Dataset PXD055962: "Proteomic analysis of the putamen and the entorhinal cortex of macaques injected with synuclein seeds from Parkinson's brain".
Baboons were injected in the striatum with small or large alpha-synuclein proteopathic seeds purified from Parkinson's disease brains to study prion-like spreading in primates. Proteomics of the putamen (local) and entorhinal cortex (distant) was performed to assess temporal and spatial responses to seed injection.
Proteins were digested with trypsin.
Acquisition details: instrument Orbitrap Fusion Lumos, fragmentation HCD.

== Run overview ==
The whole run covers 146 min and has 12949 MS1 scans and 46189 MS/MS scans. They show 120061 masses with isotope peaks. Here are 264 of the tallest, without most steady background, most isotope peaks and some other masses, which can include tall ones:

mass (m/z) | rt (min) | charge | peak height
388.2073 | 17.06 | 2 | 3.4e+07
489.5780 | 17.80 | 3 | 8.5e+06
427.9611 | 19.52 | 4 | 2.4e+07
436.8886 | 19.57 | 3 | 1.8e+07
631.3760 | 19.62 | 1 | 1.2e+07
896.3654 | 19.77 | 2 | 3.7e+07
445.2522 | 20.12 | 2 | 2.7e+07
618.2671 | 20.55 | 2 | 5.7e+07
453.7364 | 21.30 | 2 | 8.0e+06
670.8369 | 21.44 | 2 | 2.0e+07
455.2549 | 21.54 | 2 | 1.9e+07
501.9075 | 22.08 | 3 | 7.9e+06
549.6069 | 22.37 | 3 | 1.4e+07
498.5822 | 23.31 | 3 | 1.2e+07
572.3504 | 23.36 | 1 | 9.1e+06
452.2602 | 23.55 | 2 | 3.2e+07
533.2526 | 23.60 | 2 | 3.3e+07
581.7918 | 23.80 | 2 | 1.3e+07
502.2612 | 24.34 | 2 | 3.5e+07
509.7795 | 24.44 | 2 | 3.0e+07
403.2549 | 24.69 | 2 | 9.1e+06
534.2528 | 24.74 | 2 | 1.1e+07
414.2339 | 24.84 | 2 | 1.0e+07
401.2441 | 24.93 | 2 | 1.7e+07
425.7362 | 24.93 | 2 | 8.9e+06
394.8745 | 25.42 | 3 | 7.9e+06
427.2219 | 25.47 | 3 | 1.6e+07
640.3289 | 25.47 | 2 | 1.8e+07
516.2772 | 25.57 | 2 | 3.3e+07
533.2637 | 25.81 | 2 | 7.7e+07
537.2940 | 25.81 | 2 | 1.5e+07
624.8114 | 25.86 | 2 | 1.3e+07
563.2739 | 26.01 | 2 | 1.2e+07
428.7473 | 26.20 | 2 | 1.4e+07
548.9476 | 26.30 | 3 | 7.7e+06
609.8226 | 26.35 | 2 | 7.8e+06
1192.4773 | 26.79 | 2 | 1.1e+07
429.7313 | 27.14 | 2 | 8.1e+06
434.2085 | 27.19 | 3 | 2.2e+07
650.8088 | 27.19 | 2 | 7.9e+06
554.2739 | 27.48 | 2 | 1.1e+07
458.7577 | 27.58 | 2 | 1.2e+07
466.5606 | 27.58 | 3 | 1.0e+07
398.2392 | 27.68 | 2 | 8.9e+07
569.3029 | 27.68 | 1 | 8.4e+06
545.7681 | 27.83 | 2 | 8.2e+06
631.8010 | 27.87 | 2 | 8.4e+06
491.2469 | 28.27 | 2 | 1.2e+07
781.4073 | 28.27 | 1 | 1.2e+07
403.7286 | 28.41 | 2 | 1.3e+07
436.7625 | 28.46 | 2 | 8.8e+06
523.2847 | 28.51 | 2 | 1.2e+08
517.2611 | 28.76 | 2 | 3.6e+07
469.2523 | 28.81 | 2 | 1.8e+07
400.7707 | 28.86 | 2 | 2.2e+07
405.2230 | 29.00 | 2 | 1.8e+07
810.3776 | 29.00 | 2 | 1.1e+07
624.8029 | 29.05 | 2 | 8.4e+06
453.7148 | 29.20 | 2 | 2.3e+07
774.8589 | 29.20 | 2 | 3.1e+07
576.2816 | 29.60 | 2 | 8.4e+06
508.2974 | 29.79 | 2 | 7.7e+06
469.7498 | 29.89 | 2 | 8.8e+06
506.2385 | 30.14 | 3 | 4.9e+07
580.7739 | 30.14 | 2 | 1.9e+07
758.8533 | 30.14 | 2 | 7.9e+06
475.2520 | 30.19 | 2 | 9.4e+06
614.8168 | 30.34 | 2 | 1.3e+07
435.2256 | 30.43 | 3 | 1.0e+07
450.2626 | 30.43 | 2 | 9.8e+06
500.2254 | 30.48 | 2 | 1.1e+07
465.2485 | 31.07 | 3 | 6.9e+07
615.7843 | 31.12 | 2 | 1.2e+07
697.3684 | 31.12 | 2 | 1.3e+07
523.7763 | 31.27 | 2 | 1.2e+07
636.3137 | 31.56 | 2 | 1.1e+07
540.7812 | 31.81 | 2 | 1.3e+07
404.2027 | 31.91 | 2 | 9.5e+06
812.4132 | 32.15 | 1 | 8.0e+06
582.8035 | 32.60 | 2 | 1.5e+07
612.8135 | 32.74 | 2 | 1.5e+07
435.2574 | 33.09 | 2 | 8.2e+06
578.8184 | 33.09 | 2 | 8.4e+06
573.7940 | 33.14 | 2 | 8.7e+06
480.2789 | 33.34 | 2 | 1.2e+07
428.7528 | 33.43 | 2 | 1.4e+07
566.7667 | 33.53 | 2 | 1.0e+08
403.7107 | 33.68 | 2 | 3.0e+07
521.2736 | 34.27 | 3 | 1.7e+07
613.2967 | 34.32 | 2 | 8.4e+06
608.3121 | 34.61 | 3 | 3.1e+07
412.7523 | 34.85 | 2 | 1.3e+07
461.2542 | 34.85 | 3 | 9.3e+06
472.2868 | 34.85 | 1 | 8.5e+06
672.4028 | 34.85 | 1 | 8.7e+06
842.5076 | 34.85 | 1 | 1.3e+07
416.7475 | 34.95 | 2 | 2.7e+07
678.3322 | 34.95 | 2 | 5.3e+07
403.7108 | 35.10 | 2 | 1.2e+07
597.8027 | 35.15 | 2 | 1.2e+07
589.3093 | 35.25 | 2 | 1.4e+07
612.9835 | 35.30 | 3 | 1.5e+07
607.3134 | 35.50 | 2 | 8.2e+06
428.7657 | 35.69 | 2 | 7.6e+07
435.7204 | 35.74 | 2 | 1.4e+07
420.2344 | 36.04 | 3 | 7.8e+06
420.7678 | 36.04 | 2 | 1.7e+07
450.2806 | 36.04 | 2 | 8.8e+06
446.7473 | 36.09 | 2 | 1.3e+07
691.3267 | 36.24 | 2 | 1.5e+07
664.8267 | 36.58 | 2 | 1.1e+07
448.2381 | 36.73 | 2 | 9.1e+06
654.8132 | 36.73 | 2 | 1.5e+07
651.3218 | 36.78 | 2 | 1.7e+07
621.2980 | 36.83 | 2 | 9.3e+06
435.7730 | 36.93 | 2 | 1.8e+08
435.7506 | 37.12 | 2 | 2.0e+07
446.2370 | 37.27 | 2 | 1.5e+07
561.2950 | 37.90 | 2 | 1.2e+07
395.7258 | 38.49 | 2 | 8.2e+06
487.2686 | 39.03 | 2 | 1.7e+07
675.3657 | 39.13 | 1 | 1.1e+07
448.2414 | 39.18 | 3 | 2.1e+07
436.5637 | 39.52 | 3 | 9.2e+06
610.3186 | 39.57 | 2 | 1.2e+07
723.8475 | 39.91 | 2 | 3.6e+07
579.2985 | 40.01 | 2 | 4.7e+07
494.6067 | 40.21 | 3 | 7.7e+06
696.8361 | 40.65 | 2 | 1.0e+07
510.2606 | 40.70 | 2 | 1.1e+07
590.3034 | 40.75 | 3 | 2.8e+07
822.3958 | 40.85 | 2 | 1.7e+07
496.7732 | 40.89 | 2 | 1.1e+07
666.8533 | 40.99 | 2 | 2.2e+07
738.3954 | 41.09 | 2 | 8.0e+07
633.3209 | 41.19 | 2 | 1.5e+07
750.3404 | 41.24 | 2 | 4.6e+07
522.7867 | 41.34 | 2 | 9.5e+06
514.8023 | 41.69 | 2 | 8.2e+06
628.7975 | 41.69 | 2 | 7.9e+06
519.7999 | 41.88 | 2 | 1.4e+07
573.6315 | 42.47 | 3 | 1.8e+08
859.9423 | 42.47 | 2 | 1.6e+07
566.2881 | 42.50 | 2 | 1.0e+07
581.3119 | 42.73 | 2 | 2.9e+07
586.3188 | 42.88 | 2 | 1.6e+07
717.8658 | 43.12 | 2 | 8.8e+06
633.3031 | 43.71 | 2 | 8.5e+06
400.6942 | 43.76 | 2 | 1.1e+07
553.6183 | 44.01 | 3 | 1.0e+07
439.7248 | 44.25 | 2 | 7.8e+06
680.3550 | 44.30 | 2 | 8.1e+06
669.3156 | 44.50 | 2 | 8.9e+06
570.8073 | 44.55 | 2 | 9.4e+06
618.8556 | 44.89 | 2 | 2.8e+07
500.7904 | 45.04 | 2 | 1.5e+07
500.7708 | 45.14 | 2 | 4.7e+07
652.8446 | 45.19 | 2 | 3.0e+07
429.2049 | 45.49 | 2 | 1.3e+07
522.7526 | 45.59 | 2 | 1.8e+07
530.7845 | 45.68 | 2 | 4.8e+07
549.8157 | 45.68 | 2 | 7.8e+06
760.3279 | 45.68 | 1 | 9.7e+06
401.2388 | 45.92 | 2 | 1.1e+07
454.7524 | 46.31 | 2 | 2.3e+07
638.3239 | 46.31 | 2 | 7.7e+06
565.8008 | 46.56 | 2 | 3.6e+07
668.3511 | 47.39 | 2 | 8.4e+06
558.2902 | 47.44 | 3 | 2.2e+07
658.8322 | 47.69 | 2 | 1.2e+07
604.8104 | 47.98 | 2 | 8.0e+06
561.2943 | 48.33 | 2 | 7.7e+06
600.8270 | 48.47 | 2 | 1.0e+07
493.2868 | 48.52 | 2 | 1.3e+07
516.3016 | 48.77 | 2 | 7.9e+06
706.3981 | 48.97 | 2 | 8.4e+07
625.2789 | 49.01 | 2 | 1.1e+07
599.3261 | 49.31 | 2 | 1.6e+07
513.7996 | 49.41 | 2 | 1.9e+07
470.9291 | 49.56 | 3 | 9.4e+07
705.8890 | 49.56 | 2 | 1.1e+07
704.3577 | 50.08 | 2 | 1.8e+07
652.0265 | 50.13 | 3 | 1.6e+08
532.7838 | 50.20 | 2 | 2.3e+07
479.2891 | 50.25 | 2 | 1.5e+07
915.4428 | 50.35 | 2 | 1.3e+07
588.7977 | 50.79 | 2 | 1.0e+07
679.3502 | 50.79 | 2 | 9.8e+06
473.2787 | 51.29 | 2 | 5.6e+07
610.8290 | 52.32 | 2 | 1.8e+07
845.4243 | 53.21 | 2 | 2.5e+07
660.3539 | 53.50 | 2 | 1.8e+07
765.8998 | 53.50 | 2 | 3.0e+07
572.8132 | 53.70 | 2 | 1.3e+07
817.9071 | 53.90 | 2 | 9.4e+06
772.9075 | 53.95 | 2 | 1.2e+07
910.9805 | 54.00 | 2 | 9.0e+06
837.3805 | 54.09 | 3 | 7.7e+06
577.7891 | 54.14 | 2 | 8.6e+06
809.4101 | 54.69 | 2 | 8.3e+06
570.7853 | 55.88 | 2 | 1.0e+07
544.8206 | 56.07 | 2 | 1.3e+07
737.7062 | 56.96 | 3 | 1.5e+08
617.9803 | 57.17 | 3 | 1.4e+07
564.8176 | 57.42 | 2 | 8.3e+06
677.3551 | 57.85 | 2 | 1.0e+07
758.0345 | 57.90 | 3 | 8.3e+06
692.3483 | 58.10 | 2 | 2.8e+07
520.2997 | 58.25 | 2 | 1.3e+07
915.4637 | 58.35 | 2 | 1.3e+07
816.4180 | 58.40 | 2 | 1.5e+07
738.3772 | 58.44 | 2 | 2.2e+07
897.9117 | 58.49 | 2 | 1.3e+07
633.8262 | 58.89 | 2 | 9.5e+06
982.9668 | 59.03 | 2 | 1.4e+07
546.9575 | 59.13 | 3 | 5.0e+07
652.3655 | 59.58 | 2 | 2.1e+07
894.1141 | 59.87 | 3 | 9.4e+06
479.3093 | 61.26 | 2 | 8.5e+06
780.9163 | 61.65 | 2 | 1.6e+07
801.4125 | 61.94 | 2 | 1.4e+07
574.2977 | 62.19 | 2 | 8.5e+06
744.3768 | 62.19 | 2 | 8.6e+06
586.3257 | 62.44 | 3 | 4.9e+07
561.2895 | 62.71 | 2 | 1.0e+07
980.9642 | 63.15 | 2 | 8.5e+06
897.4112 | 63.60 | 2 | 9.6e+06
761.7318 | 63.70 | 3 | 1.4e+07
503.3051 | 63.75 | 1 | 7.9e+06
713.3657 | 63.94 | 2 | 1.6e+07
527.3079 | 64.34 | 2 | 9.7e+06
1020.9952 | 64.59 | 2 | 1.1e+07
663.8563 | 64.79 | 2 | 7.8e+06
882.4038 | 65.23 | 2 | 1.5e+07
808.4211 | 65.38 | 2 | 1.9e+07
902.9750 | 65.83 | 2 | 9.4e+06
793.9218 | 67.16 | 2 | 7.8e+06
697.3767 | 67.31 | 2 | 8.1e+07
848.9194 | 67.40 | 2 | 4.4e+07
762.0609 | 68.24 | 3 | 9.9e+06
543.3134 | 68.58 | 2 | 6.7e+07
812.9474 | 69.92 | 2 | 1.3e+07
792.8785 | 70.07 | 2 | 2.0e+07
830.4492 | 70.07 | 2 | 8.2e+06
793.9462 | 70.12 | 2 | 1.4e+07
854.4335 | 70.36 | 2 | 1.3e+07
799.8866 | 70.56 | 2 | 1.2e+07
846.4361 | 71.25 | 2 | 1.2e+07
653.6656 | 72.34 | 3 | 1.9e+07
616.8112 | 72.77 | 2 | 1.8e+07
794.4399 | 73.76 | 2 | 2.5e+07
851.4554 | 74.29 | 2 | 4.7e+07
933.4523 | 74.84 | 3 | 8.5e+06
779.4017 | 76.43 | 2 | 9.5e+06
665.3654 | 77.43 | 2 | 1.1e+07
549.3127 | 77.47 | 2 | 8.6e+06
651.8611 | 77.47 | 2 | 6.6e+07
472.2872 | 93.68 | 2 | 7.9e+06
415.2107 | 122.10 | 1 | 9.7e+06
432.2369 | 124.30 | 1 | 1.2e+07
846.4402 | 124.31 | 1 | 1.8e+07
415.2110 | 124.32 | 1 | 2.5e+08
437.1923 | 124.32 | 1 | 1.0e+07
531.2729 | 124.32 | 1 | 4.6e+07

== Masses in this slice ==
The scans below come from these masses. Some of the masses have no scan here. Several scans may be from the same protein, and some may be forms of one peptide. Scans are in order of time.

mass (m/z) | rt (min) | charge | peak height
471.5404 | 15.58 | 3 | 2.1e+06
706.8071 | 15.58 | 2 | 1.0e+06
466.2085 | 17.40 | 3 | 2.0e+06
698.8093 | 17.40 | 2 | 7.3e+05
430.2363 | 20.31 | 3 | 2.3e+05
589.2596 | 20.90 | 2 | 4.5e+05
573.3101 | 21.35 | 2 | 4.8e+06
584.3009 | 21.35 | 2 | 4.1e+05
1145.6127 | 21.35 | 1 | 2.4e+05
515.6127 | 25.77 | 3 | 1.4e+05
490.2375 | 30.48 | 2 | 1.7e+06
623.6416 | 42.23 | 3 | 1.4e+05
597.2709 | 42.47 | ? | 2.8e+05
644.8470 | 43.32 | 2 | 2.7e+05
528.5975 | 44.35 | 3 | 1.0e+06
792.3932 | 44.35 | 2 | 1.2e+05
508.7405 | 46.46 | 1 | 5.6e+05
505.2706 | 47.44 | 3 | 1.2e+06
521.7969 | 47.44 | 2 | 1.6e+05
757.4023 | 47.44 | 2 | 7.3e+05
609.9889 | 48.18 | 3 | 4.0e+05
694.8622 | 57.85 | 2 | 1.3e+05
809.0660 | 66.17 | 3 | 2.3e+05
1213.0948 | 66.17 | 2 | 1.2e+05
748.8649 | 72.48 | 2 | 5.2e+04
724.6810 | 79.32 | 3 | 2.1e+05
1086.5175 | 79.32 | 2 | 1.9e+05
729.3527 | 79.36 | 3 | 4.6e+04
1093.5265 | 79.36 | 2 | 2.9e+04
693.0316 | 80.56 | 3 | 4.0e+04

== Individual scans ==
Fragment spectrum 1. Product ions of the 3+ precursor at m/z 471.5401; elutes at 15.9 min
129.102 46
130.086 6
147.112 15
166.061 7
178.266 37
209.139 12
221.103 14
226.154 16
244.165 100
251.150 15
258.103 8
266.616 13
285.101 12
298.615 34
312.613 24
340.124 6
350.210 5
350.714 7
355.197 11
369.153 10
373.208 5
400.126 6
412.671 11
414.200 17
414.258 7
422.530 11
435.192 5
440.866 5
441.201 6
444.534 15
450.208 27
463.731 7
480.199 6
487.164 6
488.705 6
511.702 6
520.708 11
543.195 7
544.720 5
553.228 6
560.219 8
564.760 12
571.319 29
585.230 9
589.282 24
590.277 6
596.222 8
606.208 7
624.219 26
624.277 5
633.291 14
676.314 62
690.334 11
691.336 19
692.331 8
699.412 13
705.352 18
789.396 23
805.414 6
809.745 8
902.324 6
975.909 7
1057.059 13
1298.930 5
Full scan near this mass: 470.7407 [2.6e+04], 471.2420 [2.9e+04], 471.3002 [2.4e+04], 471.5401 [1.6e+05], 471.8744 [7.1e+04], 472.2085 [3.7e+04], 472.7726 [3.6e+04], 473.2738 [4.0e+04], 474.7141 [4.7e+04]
Possible identities: {"M[+15.9949]HDSHLSSEEPK": 0.99}
Source protein: Amino acid transporter (SLC1A2, A0A2I3LZQ5, Papio anubis)
Marked peaks: 129.102 = y1-H2O; 130.086 = y1-NH3; 147.112 = y1; 221.103 = b2-CH4SO; 226.154 = y2-H2O; 244.165 = y2; 251.150 = internal HL; 285.101 = b2; 312.613 = b5++; 340.124 = internal HDS; 355.197 = y3-H2O; 369.153 = b6++; 373.208 = y3; 400.126 = b3; 412.671 = b7++; 422.530 = y11+++; 450.208 = parent-CH4SO+++; 463.731 = y8++; 487.164 = b4; 511.702 = b9-H2O++; 520.708 = b9++; 560.219 = b5-CH4SO; 564.760 = y10++; 585.230 = b10++; 589.282 = y5; 596.222 = a5; 606.208 = b5-H2O; 624.219 = b5; 633.291 = y11++; 676.314 = y6; 789.396 = y7

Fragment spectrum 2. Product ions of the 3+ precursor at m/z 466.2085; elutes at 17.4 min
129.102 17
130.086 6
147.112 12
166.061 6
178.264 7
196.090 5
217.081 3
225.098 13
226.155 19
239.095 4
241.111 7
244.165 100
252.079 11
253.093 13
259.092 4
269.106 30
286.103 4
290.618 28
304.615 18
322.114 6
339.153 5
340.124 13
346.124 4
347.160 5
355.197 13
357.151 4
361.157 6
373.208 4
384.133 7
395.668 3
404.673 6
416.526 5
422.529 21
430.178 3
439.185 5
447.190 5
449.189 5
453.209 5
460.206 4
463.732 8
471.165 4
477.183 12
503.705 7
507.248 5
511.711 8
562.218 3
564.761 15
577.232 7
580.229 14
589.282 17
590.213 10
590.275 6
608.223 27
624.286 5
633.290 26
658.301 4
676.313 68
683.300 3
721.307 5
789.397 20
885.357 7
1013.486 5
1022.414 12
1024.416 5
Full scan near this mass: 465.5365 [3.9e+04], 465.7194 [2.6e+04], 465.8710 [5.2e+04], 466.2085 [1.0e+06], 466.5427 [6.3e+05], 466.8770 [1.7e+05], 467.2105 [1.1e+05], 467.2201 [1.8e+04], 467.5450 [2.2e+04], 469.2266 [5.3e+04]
Compared with scan 1, the neutral mass is about 15.99 Da lighter. Recurring here: that scan's y3, y5, y6, y7, y8++, y10++, y11++ and y11+++. Shifted by that mass, divided by the ion's charge: scan 1's b2 to 269.106, b3 to 384.133, b4 to 471.165, b5 to 608.223, b5++ to 304.615.
Possible identities: {"MHDSHLSSEEPK": 0.99}
Source protein: Amino acid transporter (SLC1A2, A0A2I3LZQ5, Papio anubis)
Marked peaks: 129.102 = y1-H2O; 130.086 = y1-NH3; 147.112 = y1; 217.081 = internal SE; 225.098 = internal SH; 226.155 = y2-H2O; 241.111 = a2; 244.165 = y2; 253.093 = internal HD; 259.092 = internal EE; 269.106 = b2; 304.615 = b5++; 322.114 = internal HDS-H2O; 340.124 = internal HDS; 346.124 = internal SEE; 355.197 = y3-H2O; 361.157 = b6++; 373.208 = y3; 384.133 = b3; 395.668 = b7-H2O++; 404.673 = b7++; 422.529 = y11+++; 439.185 = b8-H2O++; 453.209 = internal DSHL; 460.206 = parent-H2O+++; 463.732 = y8++; 471.165 = b4; 477.183 = internal HDSH; 503.705 = b9-H2O++; 507.248 = y9++; 564.761 = y10++; 577.232 = b10++; 580.229 = a5; 589.282 = y5; 590.213 = b5-H2O; 608.223 = b5; 624.286 = y11-H2O++; 633.290 = y11++; 658.301 = y6-H2O; 676.313 = y6; 721.307 = b6; 789.397 = y7; 1013.486 = y9; 1024.416 = b9

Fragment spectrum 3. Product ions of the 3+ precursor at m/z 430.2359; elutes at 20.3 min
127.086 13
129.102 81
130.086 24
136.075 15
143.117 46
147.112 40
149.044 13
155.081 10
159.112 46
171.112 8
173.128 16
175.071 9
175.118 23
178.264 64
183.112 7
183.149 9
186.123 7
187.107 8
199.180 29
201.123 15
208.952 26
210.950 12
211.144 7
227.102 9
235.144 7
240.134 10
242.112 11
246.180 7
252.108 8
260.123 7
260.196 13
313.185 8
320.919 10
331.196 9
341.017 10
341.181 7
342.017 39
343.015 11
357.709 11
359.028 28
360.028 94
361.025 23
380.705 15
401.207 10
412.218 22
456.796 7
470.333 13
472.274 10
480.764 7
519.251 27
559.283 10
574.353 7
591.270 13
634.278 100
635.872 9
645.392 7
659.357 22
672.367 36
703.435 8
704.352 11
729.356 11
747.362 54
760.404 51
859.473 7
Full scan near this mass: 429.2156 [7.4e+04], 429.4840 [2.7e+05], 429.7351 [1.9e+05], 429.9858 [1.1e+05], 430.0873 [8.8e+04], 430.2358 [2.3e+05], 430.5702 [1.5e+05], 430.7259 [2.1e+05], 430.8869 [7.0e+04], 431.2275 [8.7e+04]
Possible identities: {"GLSATVTGGQK[+57.0215]GR": 0.70}
Source protein: Myelin proteolipid protein (PLP1, A0A096NXY6, Papio anubis), if the peptide is right
Marked peaks: 143.117 = a2; 171.112 = b2; 175.118 = y1; 240.134 = b3-H2O; 380.705 = y7++; 412.218 = b5-H2O; 480.764 = y9++; 659.357 = y6; 760.404 = y7; 859.473 = y8

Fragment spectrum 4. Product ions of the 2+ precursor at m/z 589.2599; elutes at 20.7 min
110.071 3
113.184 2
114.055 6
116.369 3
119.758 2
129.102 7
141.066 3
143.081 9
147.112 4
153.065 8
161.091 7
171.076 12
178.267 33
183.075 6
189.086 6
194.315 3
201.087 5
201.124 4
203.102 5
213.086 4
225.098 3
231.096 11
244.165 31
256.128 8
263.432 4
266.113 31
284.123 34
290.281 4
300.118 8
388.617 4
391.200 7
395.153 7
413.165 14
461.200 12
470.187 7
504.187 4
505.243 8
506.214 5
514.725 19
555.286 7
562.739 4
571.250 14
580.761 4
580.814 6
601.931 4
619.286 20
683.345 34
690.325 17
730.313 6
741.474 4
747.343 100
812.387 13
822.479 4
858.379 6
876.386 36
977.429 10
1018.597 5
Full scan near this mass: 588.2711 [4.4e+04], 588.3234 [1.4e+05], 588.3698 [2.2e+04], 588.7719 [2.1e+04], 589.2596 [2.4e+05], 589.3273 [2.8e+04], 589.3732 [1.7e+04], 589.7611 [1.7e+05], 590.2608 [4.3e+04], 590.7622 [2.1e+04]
Possible identities: {"[+42.0106]-ASTEGANNM[+15.9949]PK": 0.99}
Source protein: Amino acid transporter (SLC1A2, A0A2I3LZQ5, Papio anubis)
Marked peaks: 114.055 = b1; 129.102 = y1-H2O; 147.112 = y1; 161.091 = internal ST-CO; 171.076 = internal ST-H2O; 183.075 = b2-H2O; 189.086 = internal ST; 201.087 = b2; 203.102 = internal TE-CO; 213.086 = internal TE-H2O; 231.096 = internal TE; 244.165 = y2; 284.123 = b3-H2O; 391.200 = y3; 413.165 = b4-H2O; 470.187 = b5-H2O; 505.243 = y4; 555.286 = y5-CH4SO; 619.286 = y5; 683.345 = y7-CH4SO; 690.325 = y6; 730.313 = y7-NH3; 747.343 = y7; 812.387 = y8-CH4SO; 858.379 = y8-H2O; 876.386 = y8; 977.429 = y9

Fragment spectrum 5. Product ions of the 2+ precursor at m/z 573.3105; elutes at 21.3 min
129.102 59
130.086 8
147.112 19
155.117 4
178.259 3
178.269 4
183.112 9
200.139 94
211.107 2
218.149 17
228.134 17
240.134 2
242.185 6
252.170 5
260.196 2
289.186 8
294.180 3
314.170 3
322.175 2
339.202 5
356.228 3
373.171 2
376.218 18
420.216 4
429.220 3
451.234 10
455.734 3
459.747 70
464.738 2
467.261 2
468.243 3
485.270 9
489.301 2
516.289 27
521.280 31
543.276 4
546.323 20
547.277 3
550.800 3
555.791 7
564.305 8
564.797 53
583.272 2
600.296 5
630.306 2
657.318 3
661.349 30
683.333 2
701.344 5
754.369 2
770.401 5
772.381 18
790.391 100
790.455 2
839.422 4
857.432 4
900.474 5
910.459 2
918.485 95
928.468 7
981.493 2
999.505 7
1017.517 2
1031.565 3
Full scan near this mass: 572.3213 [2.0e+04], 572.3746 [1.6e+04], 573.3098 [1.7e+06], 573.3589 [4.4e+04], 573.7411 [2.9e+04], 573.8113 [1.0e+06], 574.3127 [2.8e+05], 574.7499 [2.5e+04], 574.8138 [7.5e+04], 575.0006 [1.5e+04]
Possible identities: {"NLKEDGISAAK": 0.99}
Source protein: Guanine nucleotide-binding protein G(o) subunit alpha (A0A2I3MEU8, Papio anubis)
Marked peaks: 129.102 = y1-H2O; 130.086 = y1-NH3; 147.112 = y1; 200.139 = a2; 211.107 = b2-NH3; 218.149 = y2; 228.134 = b2; 242.185 = internal LK; 289.186 = y3; 322.175 = y7-H2O++; 339.202 = b3-NH3; 356.228 = b3; 373.171 = internal KED; 376.218 = y4; 420.216 = b8-H2O++; 429.220 = b8++; 451.234 = y9-NH3++; 455.734 = b9-H2O++; 459.747 = y9++; 464.738 = b9++; 467.261 = b4-H2O; 468.243 = b4-NH3; 485.270 = b4; 489.301 = y5; 516.289 = y10++; 546.323 = y6; 564.305 = parent-H2O++; 564.797 = parent-NH3++; 583.272 = b5-NH3; 600.296 = b5; 657.318 = b6; 661.349 = y7; 770.401 = b7; 772.381 = y8-H2O; 790.391 = y8; 839.422 = b8-H2O; 857.432 = b8; 900.474 = y9-H2O; 910.459 = b9-H2O; 918.485 = y9; 928.468 = b9; 981.493 = b10-H2O; 999.505 = b10; 1031.565 = y10

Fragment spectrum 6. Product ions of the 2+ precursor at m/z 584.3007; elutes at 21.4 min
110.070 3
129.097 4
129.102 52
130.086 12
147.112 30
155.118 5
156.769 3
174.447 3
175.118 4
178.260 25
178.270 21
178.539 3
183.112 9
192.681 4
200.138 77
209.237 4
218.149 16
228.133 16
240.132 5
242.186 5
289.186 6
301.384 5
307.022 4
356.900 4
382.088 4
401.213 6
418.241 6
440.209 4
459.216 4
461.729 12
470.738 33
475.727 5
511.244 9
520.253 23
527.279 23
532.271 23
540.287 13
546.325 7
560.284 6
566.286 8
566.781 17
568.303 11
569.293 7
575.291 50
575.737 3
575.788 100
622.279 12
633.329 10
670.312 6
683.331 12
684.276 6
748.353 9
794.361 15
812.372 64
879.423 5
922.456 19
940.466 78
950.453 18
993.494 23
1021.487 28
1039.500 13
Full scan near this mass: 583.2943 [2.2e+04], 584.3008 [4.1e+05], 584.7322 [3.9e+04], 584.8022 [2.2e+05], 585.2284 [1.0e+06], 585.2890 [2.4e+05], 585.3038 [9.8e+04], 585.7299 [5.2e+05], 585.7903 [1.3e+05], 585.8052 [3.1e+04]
Against scan 5, this peptide measures about 21.98 Da heavier. Recurring here: that scan's b2, y1, y2, y3 and y6. Moved by the same mass, divided by the ion's charge: that scan's b5 to 622.279, b8 to 879.423, b8++ to 440.209, b9 to 950.453, b9++ to 475.727.
Possible identities: {"NLKEDGISAAK plus a sodium ion in place of a proton (+21.982 Da), site not determined": 0.90}
Source protein: Guanine nucleotide-binding protein G(o) subunit alpha (A0A2I3MEU8, Papio anubis)
Marked peaks: 129.102 = y1-H2O; 130.086 = y1-NH3; 147.112 = y1; 200.138 = a2; 218.149 = y2; 228.133 = b2; 242.186 = internal LK; 289.186 = y3; 440.209 = b8++; 461.729 = y9-H2O++; 470.738 = y9++; 475.727 = b9++; 511.244 = b10++; 527.279 = y10++; 546.325 = y6; 575.291 = parent-H2O++; 575.788 = parent-NH3++; 622.279 = b5; 683.331 = y7; 794.361 = y8-H2O; 812.372 = y8; 879.423 = b8; 922.456 = y9-H2O; 940.466 = y9; 950.453 = b9; 993.494 = a10; 1021.487 = b10

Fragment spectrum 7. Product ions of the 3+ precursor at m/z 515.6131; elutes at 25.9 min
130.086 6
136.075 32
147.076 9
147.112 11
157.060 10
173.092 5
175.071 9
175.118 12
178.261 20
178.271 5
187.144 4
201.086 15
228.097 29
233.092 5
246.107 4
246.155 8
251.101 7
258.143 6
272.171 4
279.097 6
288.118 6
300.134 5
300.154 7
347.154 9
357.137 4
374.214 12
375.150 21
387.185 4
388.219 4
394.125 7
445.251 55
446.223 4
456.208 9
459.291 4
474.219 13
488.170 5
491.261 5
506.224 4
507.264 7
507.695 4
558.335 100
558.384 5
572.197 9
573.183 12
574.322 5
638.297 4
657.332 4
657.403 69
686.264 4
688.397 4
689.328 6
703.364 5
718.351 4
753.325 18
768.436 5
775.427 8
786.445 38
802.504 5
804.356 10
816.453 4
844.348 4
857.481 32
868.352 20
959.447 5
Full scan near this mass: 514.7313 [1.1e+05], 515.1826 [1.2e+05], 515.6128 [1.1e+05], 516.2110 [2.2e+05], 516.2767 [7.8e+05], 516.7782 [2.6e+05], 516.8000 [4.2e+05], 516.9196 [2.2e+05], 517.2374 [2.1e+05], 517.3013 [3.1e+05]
Possible identities: {"NLKEDGISAAK[+57.0215]DVK": 0.35}
Source protein: Guanine nucleotide-binding protein G(o) subunit alpha (A0A2I3MEU8, Papio anubis), if the peptide is right
Marked peaks: 130.086 = y1-NH3; 147.112 = y1; 388.219 = y7++; 688.397 = y6; 775.427 = y7

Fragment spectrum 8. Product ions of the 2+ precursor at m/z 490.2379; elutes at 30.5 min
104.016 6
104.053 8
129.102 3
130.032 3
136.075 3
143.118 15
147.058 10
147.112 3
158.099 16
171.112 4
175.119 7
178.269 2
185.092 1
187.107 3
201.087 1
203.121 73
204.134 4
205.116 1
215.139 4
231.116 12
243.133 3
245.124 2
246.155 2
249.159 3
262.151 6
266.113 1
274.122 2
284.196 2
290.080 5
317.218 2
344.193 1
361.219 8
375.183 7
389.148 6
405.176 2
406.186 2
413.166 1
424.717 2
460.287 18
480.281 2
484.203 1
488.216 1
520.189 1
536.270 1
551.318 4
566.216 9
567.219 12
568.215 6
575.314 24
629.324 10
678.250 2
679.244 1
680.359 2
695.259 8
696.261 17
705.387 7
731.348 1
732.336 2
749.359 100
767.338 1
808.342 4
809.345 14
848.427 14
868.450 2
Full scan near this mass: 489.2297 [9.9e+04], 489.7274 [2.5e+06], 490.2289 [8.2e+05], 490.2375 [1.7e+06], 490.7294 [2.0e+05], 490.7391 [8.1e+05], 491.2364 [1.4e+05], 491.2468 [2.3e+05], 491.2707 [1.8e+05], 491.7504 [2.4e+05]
Possible identities: {"MVC[+71.0371]DVVSR": 0.90}
Source protein: Guanine nucleotide-binding protein G(o) subunit alpha (A0A2I3MEU8, Papio anubis)
Marked peaks: 104.053 = imm. M; 175.119 = y1; 187.107 = internal VS; 203.121 = a2; 231.116 = b2; 245.124 = y2-NH3; 262.151 = y2; 274.122 = internal VC[+71.0371]; 290.080 = internal C[+71.0371]D; 344.193 = y3-NH3; 361.219 = y3; 375.183 = y6++; 389.148 = internal VC[+71.0371]D; 424.717 = y7++; 460.287 = y4; 488.216 = internal VC[+71.0371]DV; 520.189 = b4; 575.314 = y5; 731.348 = y6-H2O; 732.336 = y6-NH3; 749.359 = y6; 848.427 = y7

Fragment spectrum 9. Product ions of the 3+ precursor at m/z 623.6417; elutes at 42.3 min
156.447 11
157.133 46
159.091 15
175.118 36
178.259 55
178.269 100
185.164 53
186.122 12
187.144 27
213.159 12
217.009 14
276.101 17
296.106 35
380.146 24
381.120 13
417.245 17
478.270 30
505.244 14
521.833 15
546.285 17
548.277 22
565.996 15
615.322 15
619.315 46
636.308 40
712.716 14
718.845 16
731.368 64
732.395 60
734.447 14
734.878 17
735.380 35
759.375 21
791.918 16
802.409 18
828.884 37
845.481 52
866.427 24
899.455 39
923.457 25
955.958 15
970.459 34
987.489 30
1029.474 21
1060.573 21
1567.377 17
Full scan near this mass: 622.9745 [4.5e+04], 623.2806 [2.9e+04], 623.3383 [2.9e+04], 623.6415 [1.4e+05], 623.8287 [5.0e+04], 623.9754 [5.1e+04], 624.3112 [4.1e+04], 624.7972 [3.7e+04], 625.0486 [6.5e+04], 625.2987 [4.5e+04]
Possible identities: {"IVYGH[+57.0215]LDDPAGQEIER": 0.55, "IVYGHLD[+57.0215]DPAGQEIER": 0.05, "IVYGHLDD[+57.0215]PAGQEIER": 0.05}
These differ only in where the modification sits.
Source protein: Aconitate hydratase, mitochondrial (ACO2, A0A096NKA9, Papio anubis), if the peptide is right
Marked peaks under the best match: 175.118 = y1; 185.164 = a2; 213.159 = b2; 417.245 = y3; 546.285 = y4; 718.845 = y12++; 731.368 = y6; 802.409 = y7; 828.884 = y14++; 899.455 = y8; 970.459 = b8

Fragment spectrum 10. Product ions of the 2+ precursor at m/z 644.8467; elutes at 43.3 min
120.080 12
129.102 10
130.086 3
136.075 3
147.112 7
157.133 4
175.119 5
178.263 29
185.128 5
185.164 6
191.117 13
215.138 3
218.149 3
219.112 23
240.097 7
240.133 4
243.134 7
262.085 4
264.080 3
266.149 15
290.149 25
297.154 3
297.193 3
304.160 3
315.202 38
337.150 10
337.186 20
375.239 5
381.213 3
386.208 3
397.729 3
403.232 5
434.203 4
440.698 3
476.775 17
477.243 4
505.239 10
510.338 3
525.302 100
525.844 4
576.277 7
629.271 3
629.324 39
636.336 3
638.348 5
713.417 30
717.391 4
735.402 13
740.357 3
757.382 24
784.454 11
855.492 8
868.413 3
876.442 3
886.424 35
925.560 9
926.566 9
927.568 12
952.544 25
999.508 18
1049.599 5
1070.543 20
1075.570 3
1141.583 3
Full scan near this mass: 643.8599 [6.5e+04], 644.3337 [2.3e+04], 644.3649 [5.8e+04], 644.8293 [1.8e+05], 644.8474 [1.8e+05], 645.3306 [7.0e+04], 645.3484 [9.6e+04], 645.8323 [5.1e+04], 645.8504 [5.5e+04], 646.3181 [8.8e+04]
Possible identities: {"[-17.0265]-QQPPAAPTTVPAK": 0.99}
Source protein: Cell cycle exit and neuronal differentiation 1 (CEND1, A0A8I5R2C5, Papio anubis)
Marked peaks: 129.102 = y1-H2O; 130.086 = y1-NH3; 147.112 = y1; 218.149 = y2; 240.097 = b2; 240.133 = internal PAA; 266.149 = internal PPA; 297.193 = y3-H2O; 315.202 = y3; 337.150 = b3; 337.186 = internal PPAA; 434.203 = b4; 476.775 = y10++; 477.243 = a5; 505.239 = b5; 525.302 = y11++; 576.277 = b6; 636.336 = parent-NH3++; 713.417 = y7; 784.454 = y8; 855.492 = y9; 952.544 = y10; 1049.599 = y11
Another precursor seems to contribute: FAALEQPEVER [z=2] - 175.119 = y1; 219.112 = b2; 290.149 = b3; 304.160 = y2; 403.232 = b4; 629.324 = y5; 757.382 = b7; 886.424 = b8; 999.508 = y8; 1070.543 = y9; 1141.583 = y10

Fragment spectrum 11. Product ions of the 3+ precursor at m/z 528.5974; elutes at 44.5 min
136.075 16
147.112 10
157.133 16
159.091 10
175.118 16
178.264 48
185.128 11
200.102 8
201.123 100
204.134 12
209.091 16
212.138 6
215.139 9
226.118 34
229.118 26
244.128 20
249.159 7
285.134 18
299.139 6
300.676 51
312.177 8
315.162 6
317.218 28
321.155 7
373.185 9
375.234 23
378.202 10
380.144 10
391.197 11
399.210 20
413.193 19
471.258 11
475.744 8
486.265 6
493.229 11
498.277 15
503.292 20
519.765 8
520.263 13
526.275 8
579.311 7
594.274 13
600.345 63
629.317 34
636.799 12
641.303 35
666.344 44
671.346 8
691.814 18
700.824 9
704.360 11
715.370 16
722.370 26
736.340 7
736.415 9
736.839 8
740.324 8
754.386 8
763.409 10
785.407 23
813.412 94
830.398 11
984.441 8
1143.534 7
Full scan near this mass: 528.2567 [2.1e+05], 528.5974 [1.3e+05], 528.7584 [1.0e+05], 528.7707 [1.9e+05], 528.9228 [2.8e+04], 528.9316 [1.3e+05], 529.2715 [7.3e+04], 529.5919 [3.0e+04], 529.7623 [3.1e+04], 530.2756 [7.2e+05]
Possible identities: {"FHQLDIDDPQSIR": 0.99}
Source protein: Carbonyl reductase [NADPH] 1 (CBR1, A0A8I5MZG4, Papio anubis)
Marked peaks: 175.118 = y1; 285.134 = b2; 300.676 = y5++; 321.155 = b5++; 375.234 = y3; 413.193 = b3; 486.265 = y4-NH3; 498.277 = a4; 503.292 = y4; 526.275 = b4; 600.345 = y5; 641.303 = b5; 715.370 = y6; 754.386 = b6; 830.398 = y7; 984.441 = b8
Another precursor seems to contribute: DKFSFDLGK [z=2] - 147.112 = y1; 204.134 = y2; 244.128 = b2; 317.218 = y3; 391.197 = b3; 579.311 = y5; 666.344 = y6; 740.324 = b6; 813.412 = y7

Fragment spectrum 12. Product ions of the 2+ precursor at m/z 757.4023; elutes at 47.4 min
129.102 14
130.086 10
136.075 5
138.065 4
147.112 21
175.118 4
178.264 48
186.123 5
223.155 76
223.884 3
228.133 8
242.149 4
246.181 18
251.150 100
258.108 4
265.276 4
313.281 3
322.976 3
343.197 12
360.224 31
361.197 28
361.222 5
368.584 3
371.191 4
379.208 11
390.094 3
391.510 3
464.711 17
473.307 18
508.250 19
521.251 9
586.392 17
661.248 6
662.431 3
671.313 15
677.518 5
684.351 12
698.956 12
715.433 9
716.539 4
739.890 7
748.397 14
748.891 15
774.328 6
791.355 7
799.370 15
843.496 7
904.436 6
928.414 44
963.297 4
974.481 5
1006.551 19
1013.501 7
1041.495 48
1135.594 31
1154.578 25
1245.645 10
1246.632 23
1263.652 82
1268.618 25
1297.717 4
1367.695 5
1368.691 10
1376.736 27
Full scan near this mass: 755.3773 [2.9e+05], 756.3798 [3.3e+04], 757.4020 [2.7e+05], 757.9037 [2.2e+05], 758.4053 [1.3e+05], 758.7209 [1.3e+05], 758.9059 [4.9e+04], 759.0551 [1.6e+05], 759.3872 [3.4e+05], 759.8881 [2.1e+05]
Possible identities: {"HLQEYQELLNVK": 0.99}
Source protein: Glial fibrillary acidic protein (GFAP, A0A2I3MPF3, Papio anubis)
Marked peaks: 129.102 = y1-H2O; 130.086 = y1-NH3; 136.075 = imm. Y; 147.112 = y1; 223.155 = a2; 228.133 = internal LN; 242.149 = internal LQ; 246.181 = y2; 251.150 = b2; 258.108 = internal QE; 343.197 = y3-NH3; 360.224 = y3; 361.197 = b3-H2O; 371.191 = internal LQE; 379.208 = b3; 464.711 = b7++; 473.307 = y4; 508.250 = b4; 521.251 = b8++; 586.392 = y5; 671.313 = b5; 684.351 = b11++; 715.433 = y6; 748.397 = parent-H2O++; 748.891 = parent-NH3++; 799.370 = b6; 843.496 = y7; 928.414 = b7; 1006.551 = y8; 1013.501 = a8; 1041.495 = b8; 1135.594 = y9; 1154.578 = b9; 1245.645 = y10-H2O; 1246.632 = y10-NH3; 1263.652 = y10; 1268.618 = b10; 1367.695 = b11; 1376.736 = y11

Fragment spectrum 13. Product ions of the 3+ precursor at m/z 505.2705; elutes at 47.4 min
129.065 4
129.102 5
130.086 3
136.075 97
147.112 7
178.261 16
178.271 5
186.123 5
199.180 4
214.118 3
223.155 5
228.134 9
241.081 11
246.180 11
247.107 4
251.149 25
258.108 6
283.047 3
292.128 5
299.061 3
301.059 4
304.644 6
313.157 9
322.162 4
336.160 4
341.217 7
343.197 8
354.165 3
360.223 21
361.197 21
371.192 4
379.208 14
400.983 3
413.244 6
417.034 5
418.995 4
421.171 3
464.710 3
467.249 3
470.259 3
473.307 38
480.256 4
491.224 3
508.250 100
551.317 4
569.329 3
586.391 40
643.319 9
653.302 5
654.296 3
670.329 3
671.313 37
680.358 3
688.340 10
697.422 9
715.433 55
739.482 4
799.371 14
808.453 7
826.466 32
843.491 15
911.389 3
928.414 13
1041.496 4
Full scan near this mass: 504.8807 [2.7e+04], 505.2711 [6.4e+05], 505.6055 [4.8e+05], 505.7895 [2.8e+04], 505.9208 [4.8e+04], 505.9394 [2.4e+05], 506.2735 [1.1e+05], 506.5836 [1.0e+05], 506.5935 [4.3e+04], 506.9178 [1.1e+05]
The same neutral mass as scan 12, in a different charge state and at about the same time. Shared peaks include that scan's b8, y1, y2, y3, y4, y5, y6 and y7.
Possible identities: {"HLQEYQELLNVK": 0.99}
Source protein: Glial fibrillary acidic protein (GFAP, A0A2I3MPF3, Papio anubis)
Marked peaks: 129.102 = y1-H2O; 130.086 = y1-NH3; 136.075 = imm. Y; 147.112 = y1; 186.123 = internal NV-CO; 214.118 = internal NV; 223.155 = a2; 228.134 = internal LN; 246.180 = y2; 251.149 = b2; 258.108 = internal QE; 292.128 = internal YQ; 336.160 = b5++; 341.217 = internal LLN; 343.197 = y3-NH3; 360.223 = y3; 361.197 = b3-H2O; 371.192 = internal LQE; 379.208 = b3; 413.244 = y7-H2O++; 421.171 = internal QEY; 464.710 = b7++; 470.259 = internal ELLN; 473.307 = y4; 480.256 = a4; 491.224 = b4-NH3; 508.250 = b4; 586.391 = y5; 643.319 = a5; 653.302 = b5-H2O; 671.313 = b5; 680.358 = y11-NH3++; 697.422 = y6-H2O; 715.433 = y6; 799.371 = b6; 826.466 = y7-NH3; 843.491 = y7; 911.389 = b7-NH3; 928.414 = b7; 1041.496 = b8

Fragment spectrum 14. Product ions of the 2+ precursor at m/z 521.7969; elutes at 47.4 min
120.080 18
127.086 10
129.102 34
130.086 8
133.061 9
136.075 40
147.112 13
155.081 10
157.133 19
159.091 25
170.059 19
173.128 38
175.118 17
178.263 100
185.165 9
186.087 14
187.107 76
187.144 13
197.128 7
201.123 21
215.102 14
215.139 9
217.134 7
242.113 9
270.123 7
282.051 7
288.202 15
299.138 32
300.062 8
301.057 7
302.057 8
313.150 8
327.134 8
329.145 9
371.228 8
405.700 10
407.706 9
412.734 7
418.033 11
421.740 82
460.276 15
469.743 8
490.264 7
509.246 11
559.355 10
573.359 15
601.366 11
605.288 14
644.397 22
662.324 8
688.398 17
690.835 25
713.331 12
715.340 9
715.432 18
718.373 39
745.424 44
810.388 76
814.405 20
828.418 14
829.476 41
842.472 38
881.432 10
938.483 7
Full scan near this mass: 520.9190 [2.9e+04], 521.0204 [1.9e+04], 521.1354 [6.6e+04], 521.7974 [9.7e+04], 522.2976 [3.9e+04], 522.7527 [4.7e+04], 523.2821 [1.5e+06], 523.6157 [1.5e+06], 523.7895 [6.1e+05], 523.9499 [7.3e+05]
Possible identities: {"SLPGSALELR": 0.99}
Source protein: PTPRF interacting protein alpha 3 (PPFIA3, A0A0A0MW11, Papio anubis)
Marked peaks: 173.128 = a2; 175.118 = y1; 201.123 = b2; 242.113 = internal PGS; 288.202 = y2; 313.150 = internal PGSA; 412.734 = y8-H2O++; 421.740 = y8++; 601.366 = y5; 688.398 = y6; 745.424 = y7; 842.472 = y8

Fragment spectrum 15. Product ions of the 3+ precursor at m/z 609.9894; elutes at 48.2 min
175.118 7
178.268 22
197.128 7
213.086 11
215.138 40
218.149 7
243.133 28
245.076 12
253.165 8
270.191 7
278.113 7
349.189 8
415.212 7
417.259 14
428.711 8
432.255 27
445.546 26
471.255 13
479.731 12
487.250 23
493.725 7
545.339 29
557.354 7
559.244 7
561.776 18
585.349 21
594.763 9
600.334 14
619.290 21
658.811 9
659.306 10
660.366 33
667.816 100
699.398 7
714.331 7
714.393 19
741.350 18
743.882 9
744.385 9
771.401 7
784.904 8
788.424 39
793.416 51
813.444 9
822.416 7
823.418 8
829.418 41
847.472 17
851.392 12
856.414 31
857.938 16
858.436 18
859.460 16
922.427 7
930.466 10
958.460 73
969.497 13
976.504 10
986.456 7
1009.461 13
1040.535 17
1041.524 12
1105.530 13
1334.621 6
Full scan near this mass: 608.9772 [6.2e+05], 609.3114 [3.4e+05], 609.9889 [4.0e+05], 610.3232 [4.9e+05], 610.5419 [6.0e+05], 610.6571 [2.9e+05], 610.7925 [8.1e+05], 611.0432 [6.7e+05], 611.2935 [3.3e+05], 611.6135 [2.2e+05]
Possible identities: {"LEVERDNLAQDLGTVR": 0.99}
Source protein: Glial fibrillary acidic protein (GFAP, A0A2I3MPF3, Papio anubis)
Marked peaks: 175.118 = y1; 215.138 = a2; 243.133 = b2; 428.711 = b7++; 432.255 = y4; 545.339 = y5; 660.366 = y6; 743.882 = y13++; 744.385 = y13++ iso1; 771.401 = y7-NH3; 784.904 = y14-NH3++; 788.424 = y7; 793.416 = y14++; 856.414 = b7; 857.938 = y15++; 858.436 = y15++ iso1; 859.460 = y8; 969.497 = b8; 1040.535 = b9
Another precursor seems to contribute: LRFPAEDEFPDLSAHNNHMAK [z=4] - 218.149 = y2; 270.191 = b2; 349.189 = y3; 417.259 = b3; 585.349 = b5; 714.331 = y6; 714.393 = b6; 829.418 = b7; 851.392 = y7; 922.427 = y8; 958.460 = b8; 1009.461 = y9; 1105.530 = b9; 1334.621 = y12

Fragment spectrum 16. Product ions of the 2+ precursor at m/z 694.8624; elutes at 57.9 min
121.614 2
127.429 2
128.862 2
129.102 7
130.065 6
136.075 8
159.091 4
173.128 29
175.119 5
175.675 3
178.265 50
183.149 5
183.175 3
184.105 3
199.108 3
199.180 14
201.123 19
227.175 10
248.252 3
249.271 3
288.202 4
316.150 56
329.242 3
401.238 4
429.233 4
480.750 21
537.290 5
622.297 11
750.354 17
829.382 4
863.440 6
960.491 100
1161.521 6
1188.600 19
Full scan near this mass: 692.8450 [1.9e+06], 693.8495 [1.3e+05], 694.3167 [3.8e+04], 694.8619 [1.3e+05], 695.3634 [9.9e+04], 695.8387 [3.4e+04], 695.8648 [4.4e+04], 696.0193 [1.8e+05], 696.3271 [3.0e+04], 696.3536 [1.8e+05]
Possible identities: {"SIDLPIQSSLC[+57.0215]R": 0.99}
Source protein: Heat shock 70 kDa protein 4L (HSPA4L, A0A096NPS1, Papio anubis)
Marked peaks: 173.128 = a2; 175.119 = y1; 201.123 = b2; 316.150 = b3; 401.238 = a4; 429.233 = b4; 480.750 = y8++; 537.290 = y9++; 622.297 = y5; 750.354 = y6; 863.440 = y7; 960.491 = y8; 1188.600 = y10

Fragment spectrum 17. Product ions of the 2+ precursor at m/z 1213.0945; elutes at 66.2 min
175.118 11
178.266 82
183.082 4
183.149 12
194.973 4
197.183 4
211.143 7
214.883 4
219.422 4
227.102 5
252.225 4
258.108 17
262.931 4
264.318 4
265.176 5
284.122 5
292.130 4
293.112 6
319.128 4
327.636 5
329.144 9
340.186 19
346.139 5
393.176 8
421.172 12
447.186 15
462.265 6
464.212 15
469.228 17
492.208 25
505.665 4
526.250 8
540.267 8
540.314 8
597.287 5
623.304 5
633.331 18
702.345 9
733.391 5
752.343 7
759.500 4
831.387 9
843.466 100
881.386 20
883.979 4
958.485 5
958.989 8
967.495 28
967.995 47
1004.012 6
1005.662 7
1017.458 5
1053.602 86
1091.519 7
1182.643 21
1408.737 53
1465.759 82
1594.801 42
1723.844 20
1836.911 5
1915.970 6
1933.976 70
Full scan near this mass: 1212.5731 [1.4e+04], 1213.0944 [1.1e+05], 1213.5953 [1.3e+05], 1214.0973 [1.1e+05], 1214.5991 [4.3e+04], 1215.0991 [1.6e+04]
Possible identities: {"GAEYAPLEEGPEEPLPLGNTSVR": 0.99}
Source protein: Probable proton-coupled zinc antiporter SLC30A3 (SLC30A3, A0A2I3N9Q5, Papio anubis)
Marked peaks: 175.118 = y1; 183.149 = internal PL-CO; 211.143 = internal PL; 227.102 = internal PE; 258.108 = b3; 284.122 = internal EGP; 293.112 = internal EY; 340.186 = internal PLE; 393.176 = a4; 421.172 = b4; 462.265 = y4; 464.212 = a5; 469.228 = internal PLEE; 492.208 = b5; 526.250 = internal PLEEG; 623.304 = internal PLEEGP; 633.331 = y6; 702.345 = b7; 831.387 = b8; 843.466 = y8; 958.485 = y18-H2O++; 958.989 = y18-NH3++; 967.495 = y18++; 967.995 = y18++ iso1; 1017.458 = b10; 1053.602 = y10; 1182.643 = y11; 1408.737 = y13; 1465.759 = y14; 1594.801 = y15; 1723.844 = y16; 1915.970 = y18-H2O; 1933.976 = y18

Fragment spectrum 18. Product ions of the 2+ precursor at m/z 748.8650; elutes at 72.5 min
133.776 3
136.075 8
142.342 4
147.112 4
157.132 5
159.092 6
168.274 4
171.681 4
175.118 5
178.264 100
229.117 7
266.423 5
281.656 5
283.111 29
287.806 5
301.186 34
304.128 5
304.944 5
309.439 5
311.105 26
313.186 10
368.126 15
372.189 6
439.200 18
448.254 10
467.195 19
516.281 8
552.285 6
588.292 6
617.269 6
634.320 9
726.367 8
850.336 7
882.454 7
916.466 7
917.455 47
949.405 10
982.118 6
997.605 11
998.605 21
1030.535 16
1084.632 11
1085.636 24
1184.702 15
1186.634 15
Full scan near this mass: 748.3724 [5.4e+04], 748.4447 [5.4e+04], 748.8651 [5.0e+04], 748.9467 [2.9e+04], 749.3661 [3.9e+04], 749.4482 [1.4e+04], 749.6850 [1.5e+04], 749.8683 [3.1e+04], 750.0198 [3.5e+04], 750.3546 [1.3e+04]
Possible identities: {"M[+15.9949]YGVLPWN[+0.9840]AFPGK": 0.95}
Source protein: Myelin proteolipid protein (PLP1, A0A096NXY6, Papio anubis)
Marked peaks: 136.075 = imm. Y; 147.112 = y1; 159.092 = imm. W; 283.111 = a2; 301.186 = y3; 304.128 = b3-CH4SO; 311.105 = b2; 368.126 = b3; 439.200 = a4; 448.254 = y4; 467.195 = b4; 516.281 = b5-CH4SO; 617.269 = internal PWN[+0.9840]AF; 634.320 = y6; 917.455 = y8; 1030.535 = y9; 1186.634 = y11

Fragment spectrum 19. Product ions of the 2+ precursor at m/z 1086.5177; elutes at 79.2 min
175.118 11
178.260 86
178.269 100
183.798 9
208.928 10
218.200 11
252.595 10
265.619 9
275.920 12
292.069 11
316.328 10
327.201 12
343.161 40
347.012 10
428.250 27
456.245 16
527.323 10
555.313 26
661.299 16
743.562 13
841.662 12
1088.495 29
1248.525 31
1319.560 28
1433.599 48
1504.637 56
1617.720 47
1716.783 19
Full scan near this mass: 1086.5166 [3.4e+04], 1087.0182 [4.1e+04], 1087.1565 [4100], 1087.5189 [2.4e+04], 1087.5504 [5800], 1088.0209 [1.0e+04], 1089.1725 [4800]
Possible identities: {"DLGGIVLANAC[+57.0215]GPC[+57.0215]IGQWDR": 0.99}
Source protein: Aconitate hydratase, mitochondrial (ACO2, A0A096NKA9, Papio anubis)
Marked peaks: 175.118 = y1; 327.201 = internal GGIV; 343.161 = b4; 428.250 = a5; 456.245 = b5; 555.313 = b6; 661.299 = y5; 1088.495 = y9; 1248.525 = y10; 1319.560 = y11; 1433.599 = y12; 1504.637 = y13; 1617.720 = y14; 1716.783 = y15

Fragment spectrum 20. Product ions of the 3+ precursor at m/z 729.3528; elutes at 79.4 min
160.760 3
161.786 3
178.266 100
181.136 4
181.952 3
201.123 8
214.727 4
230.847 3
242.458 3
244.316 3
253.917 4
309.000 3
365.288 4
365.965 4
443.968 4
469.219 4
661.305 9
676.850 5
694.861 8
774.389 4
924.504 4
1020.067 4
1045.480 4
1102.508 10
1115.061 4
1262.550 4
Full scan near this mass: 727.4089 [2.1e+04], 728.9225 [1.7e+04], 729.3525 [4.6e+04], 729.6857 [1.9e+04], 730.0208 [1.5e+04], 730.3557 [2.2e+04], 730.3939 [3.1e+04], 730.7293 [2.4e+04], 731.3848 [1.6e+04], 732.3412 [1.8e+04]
Possible identities: {"DLGGIVLANAC[+57.0215]GPC[+71.0371]IGQWDR": 0.40}
Source protein: Aconitate hydratase, mitochondrial (ACO2, A0A096NKA9, Papio anubis), if the peptide is right
Marked peaks: 201.123 = a2; 661.305 = y5; 774.389 = y6; 924.504 = b10; 1045.480 = y8; 1102.508 = y9; 1262.550 = y10

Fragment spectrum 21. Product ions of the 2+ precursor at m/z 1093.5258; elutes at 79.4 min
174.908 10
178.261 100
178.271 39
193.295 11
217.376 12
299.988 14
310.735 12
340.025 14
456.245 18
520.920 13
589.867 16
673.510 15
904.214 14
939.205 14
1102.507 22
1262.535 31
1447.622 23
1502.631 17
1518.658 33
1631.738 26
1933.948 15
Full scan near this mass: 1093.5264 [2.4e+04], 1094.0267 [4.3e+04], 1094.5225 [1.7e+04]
Possible identities: no confident match

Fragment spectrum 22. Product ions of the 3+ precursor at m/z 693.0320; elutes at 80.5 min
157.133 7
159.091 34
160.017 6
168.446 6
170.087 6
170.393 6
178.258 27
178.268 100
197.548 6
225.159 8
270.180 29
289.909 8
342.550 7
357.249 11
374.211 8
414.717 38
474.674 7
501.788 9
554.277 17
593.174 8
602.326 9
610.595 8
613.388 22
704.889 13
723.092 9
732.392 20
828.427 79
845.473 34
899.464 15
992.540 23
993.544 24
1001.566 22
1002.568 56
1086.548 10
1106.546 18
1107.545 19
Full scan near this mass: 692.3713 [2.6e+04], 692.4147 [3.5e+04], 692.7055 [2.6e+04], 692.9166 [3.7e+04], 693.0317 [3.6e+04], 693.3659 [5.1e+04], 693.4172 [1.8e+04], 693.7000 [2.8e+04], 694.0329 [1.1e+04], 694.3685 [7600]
Possible identities: {"KEDLVFIFWAPEC[+71.0371]APLK": 0.40}
Source protein: Cofilin 1 (A0A096P5B3, Papio anubis), if the peptide is right
Marked peaks: 159.091 = imm. W; 357.249 = y3; 414.717 = y7++; 602.326 = y5; 732.392 = b6; 828.427 = y7; 845.473 = b7; 899.464 = y8; 992.540 = b8; 993.544 = b8 iso1

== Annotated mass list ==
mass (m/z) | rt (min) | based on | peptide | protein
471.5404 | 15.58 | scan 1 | M[+15.9949]HDSHLSSEEPK | SLC1A2
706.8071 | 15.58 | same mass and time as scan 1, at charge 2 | M[+15.9949]HDSHLSSEEPK | SLC1A2
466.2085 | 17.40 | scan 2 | MHDSHLSSEEPK | SLC1A2
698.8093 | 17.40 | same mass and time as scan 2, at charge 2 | MHDSHLSSEEPK | SLC1A2
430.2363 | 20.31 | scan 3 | GLSATVTGGQK[+57.0215]GR (uncertain) | PLP1, if the peptide is right
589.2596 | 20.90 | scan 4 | [+42.0106]-ASTEGANNM[+15.9949]PK | SLC1A2
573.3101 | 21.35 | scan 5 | NLKEDGISAAK | Guanine nucleotide-binding protein G(o) subunit alpha (A0A2I3MEU8)
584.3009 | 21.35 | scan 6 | NLKEDGISAAK, carrying a sodium ion in place of a proton (+21.982 Da) at an undetermined site | Guanine nucleotide-binding protein G(o) subunit alpha (A0A2I3MEU8)
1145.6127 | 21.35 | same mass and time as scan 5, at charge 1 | NLKEDGISAAK | Guanine nucleotide-binding protein G(o) subunit alpha (A0A2I3MEU8)
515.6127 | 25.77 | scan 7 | NLKEDGISAAK[+57.0215]DVK (only a guess) | Guanine nucleotide-binding protein G(o) subunit alpha (A0A2I3MEU8), if the peptide is right
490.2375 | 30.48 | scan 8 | MVC[+71.0371]DVVSR | Guanine nucleotide-binding protein G(o) subunit alpha (A0A2I3MEU8)
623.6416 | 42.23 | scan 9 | IVYGH[+57.0215]LDDPAGQEIER (uncertain) | ACO2, if the peptide is right
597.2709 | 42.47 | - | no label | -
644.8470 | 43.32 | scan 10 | [-17.0265]-QQPPAAPTTVPAK | CEND1
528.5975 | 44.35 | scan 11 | FHQLDIDDPQSIR | CBR1
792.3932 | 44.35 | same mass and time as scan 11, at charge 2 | FHQLDIDDPQSIR | CBR1
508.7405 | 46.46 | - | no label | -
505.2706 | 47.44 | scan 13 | HLQEYQELLNVK | GFAP
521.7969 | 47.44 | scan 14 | SLPGSALELR | PPFIA3
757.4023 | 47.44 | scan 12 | HLQEYQELLNVK | GFAP
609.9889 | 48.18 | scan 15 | LEVERDNLAQDLGTVR | GFAP
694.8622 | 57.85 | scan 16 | SIDLPIQSSLC[+57.0215]R | HSPA4L
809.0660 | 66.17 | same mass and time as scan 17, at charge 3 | GAEYAPLEEGPEEPLPLGNTSVR | SLC30A3
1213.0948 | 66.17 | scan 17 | GAEYAPLEEGPEEPLPLGNTSVR | SLC30A3
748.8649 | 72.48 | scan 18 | M[+15.9949]YGVLPWN[+0.9840]AFPGK | PLP1
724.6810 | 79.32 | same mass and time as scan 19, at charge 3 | DLGGIVLANAC[+57.0215]GPC[+57.0215]IGQWDR | ACO2
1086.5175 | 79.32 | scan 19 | DLGGIVLANAC[+57.0215]GPC[+57.0215]IGQWDR | ACO2
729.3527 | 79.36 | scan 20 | DLGGIVLANAC[+57.0215]GPC[+71.0371]IGQWDR (only a guess) | ACO2, if the peptide is right
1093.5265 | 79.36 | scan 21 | no label | -
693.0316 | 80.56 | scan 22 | KEDLVFIFWAPEC[+71.0371]APLK (only a guess) | Cofilin 1 (A0A096P5B3), if the peptide is right

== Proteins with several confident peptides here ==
- Scans 1, 2 and 4: 2 peptides of Amino acid transporter (SLC1A2, A0A2I3LZQ5, Papio anubis). These scans cover residues 2-12 and 18-29 of its 574 residues.
- Scans 5, 6 and 8: 2 peptides of Guanine nucleotide-binding protein G(o) subunit alpha (A0A2I3MEU8, Papio anubis). These scans cover residues 22-32 and 106-113 of its 354 residues. Scan 7 may belong here too.
- Scans 12, 13 and 15: 2 peptides of Glial fibrillary acidic protein (GFAP, A0A2I3MPF3, Papio anubis). These scans cover residues 137-152 and 345-356 of its 472 residues.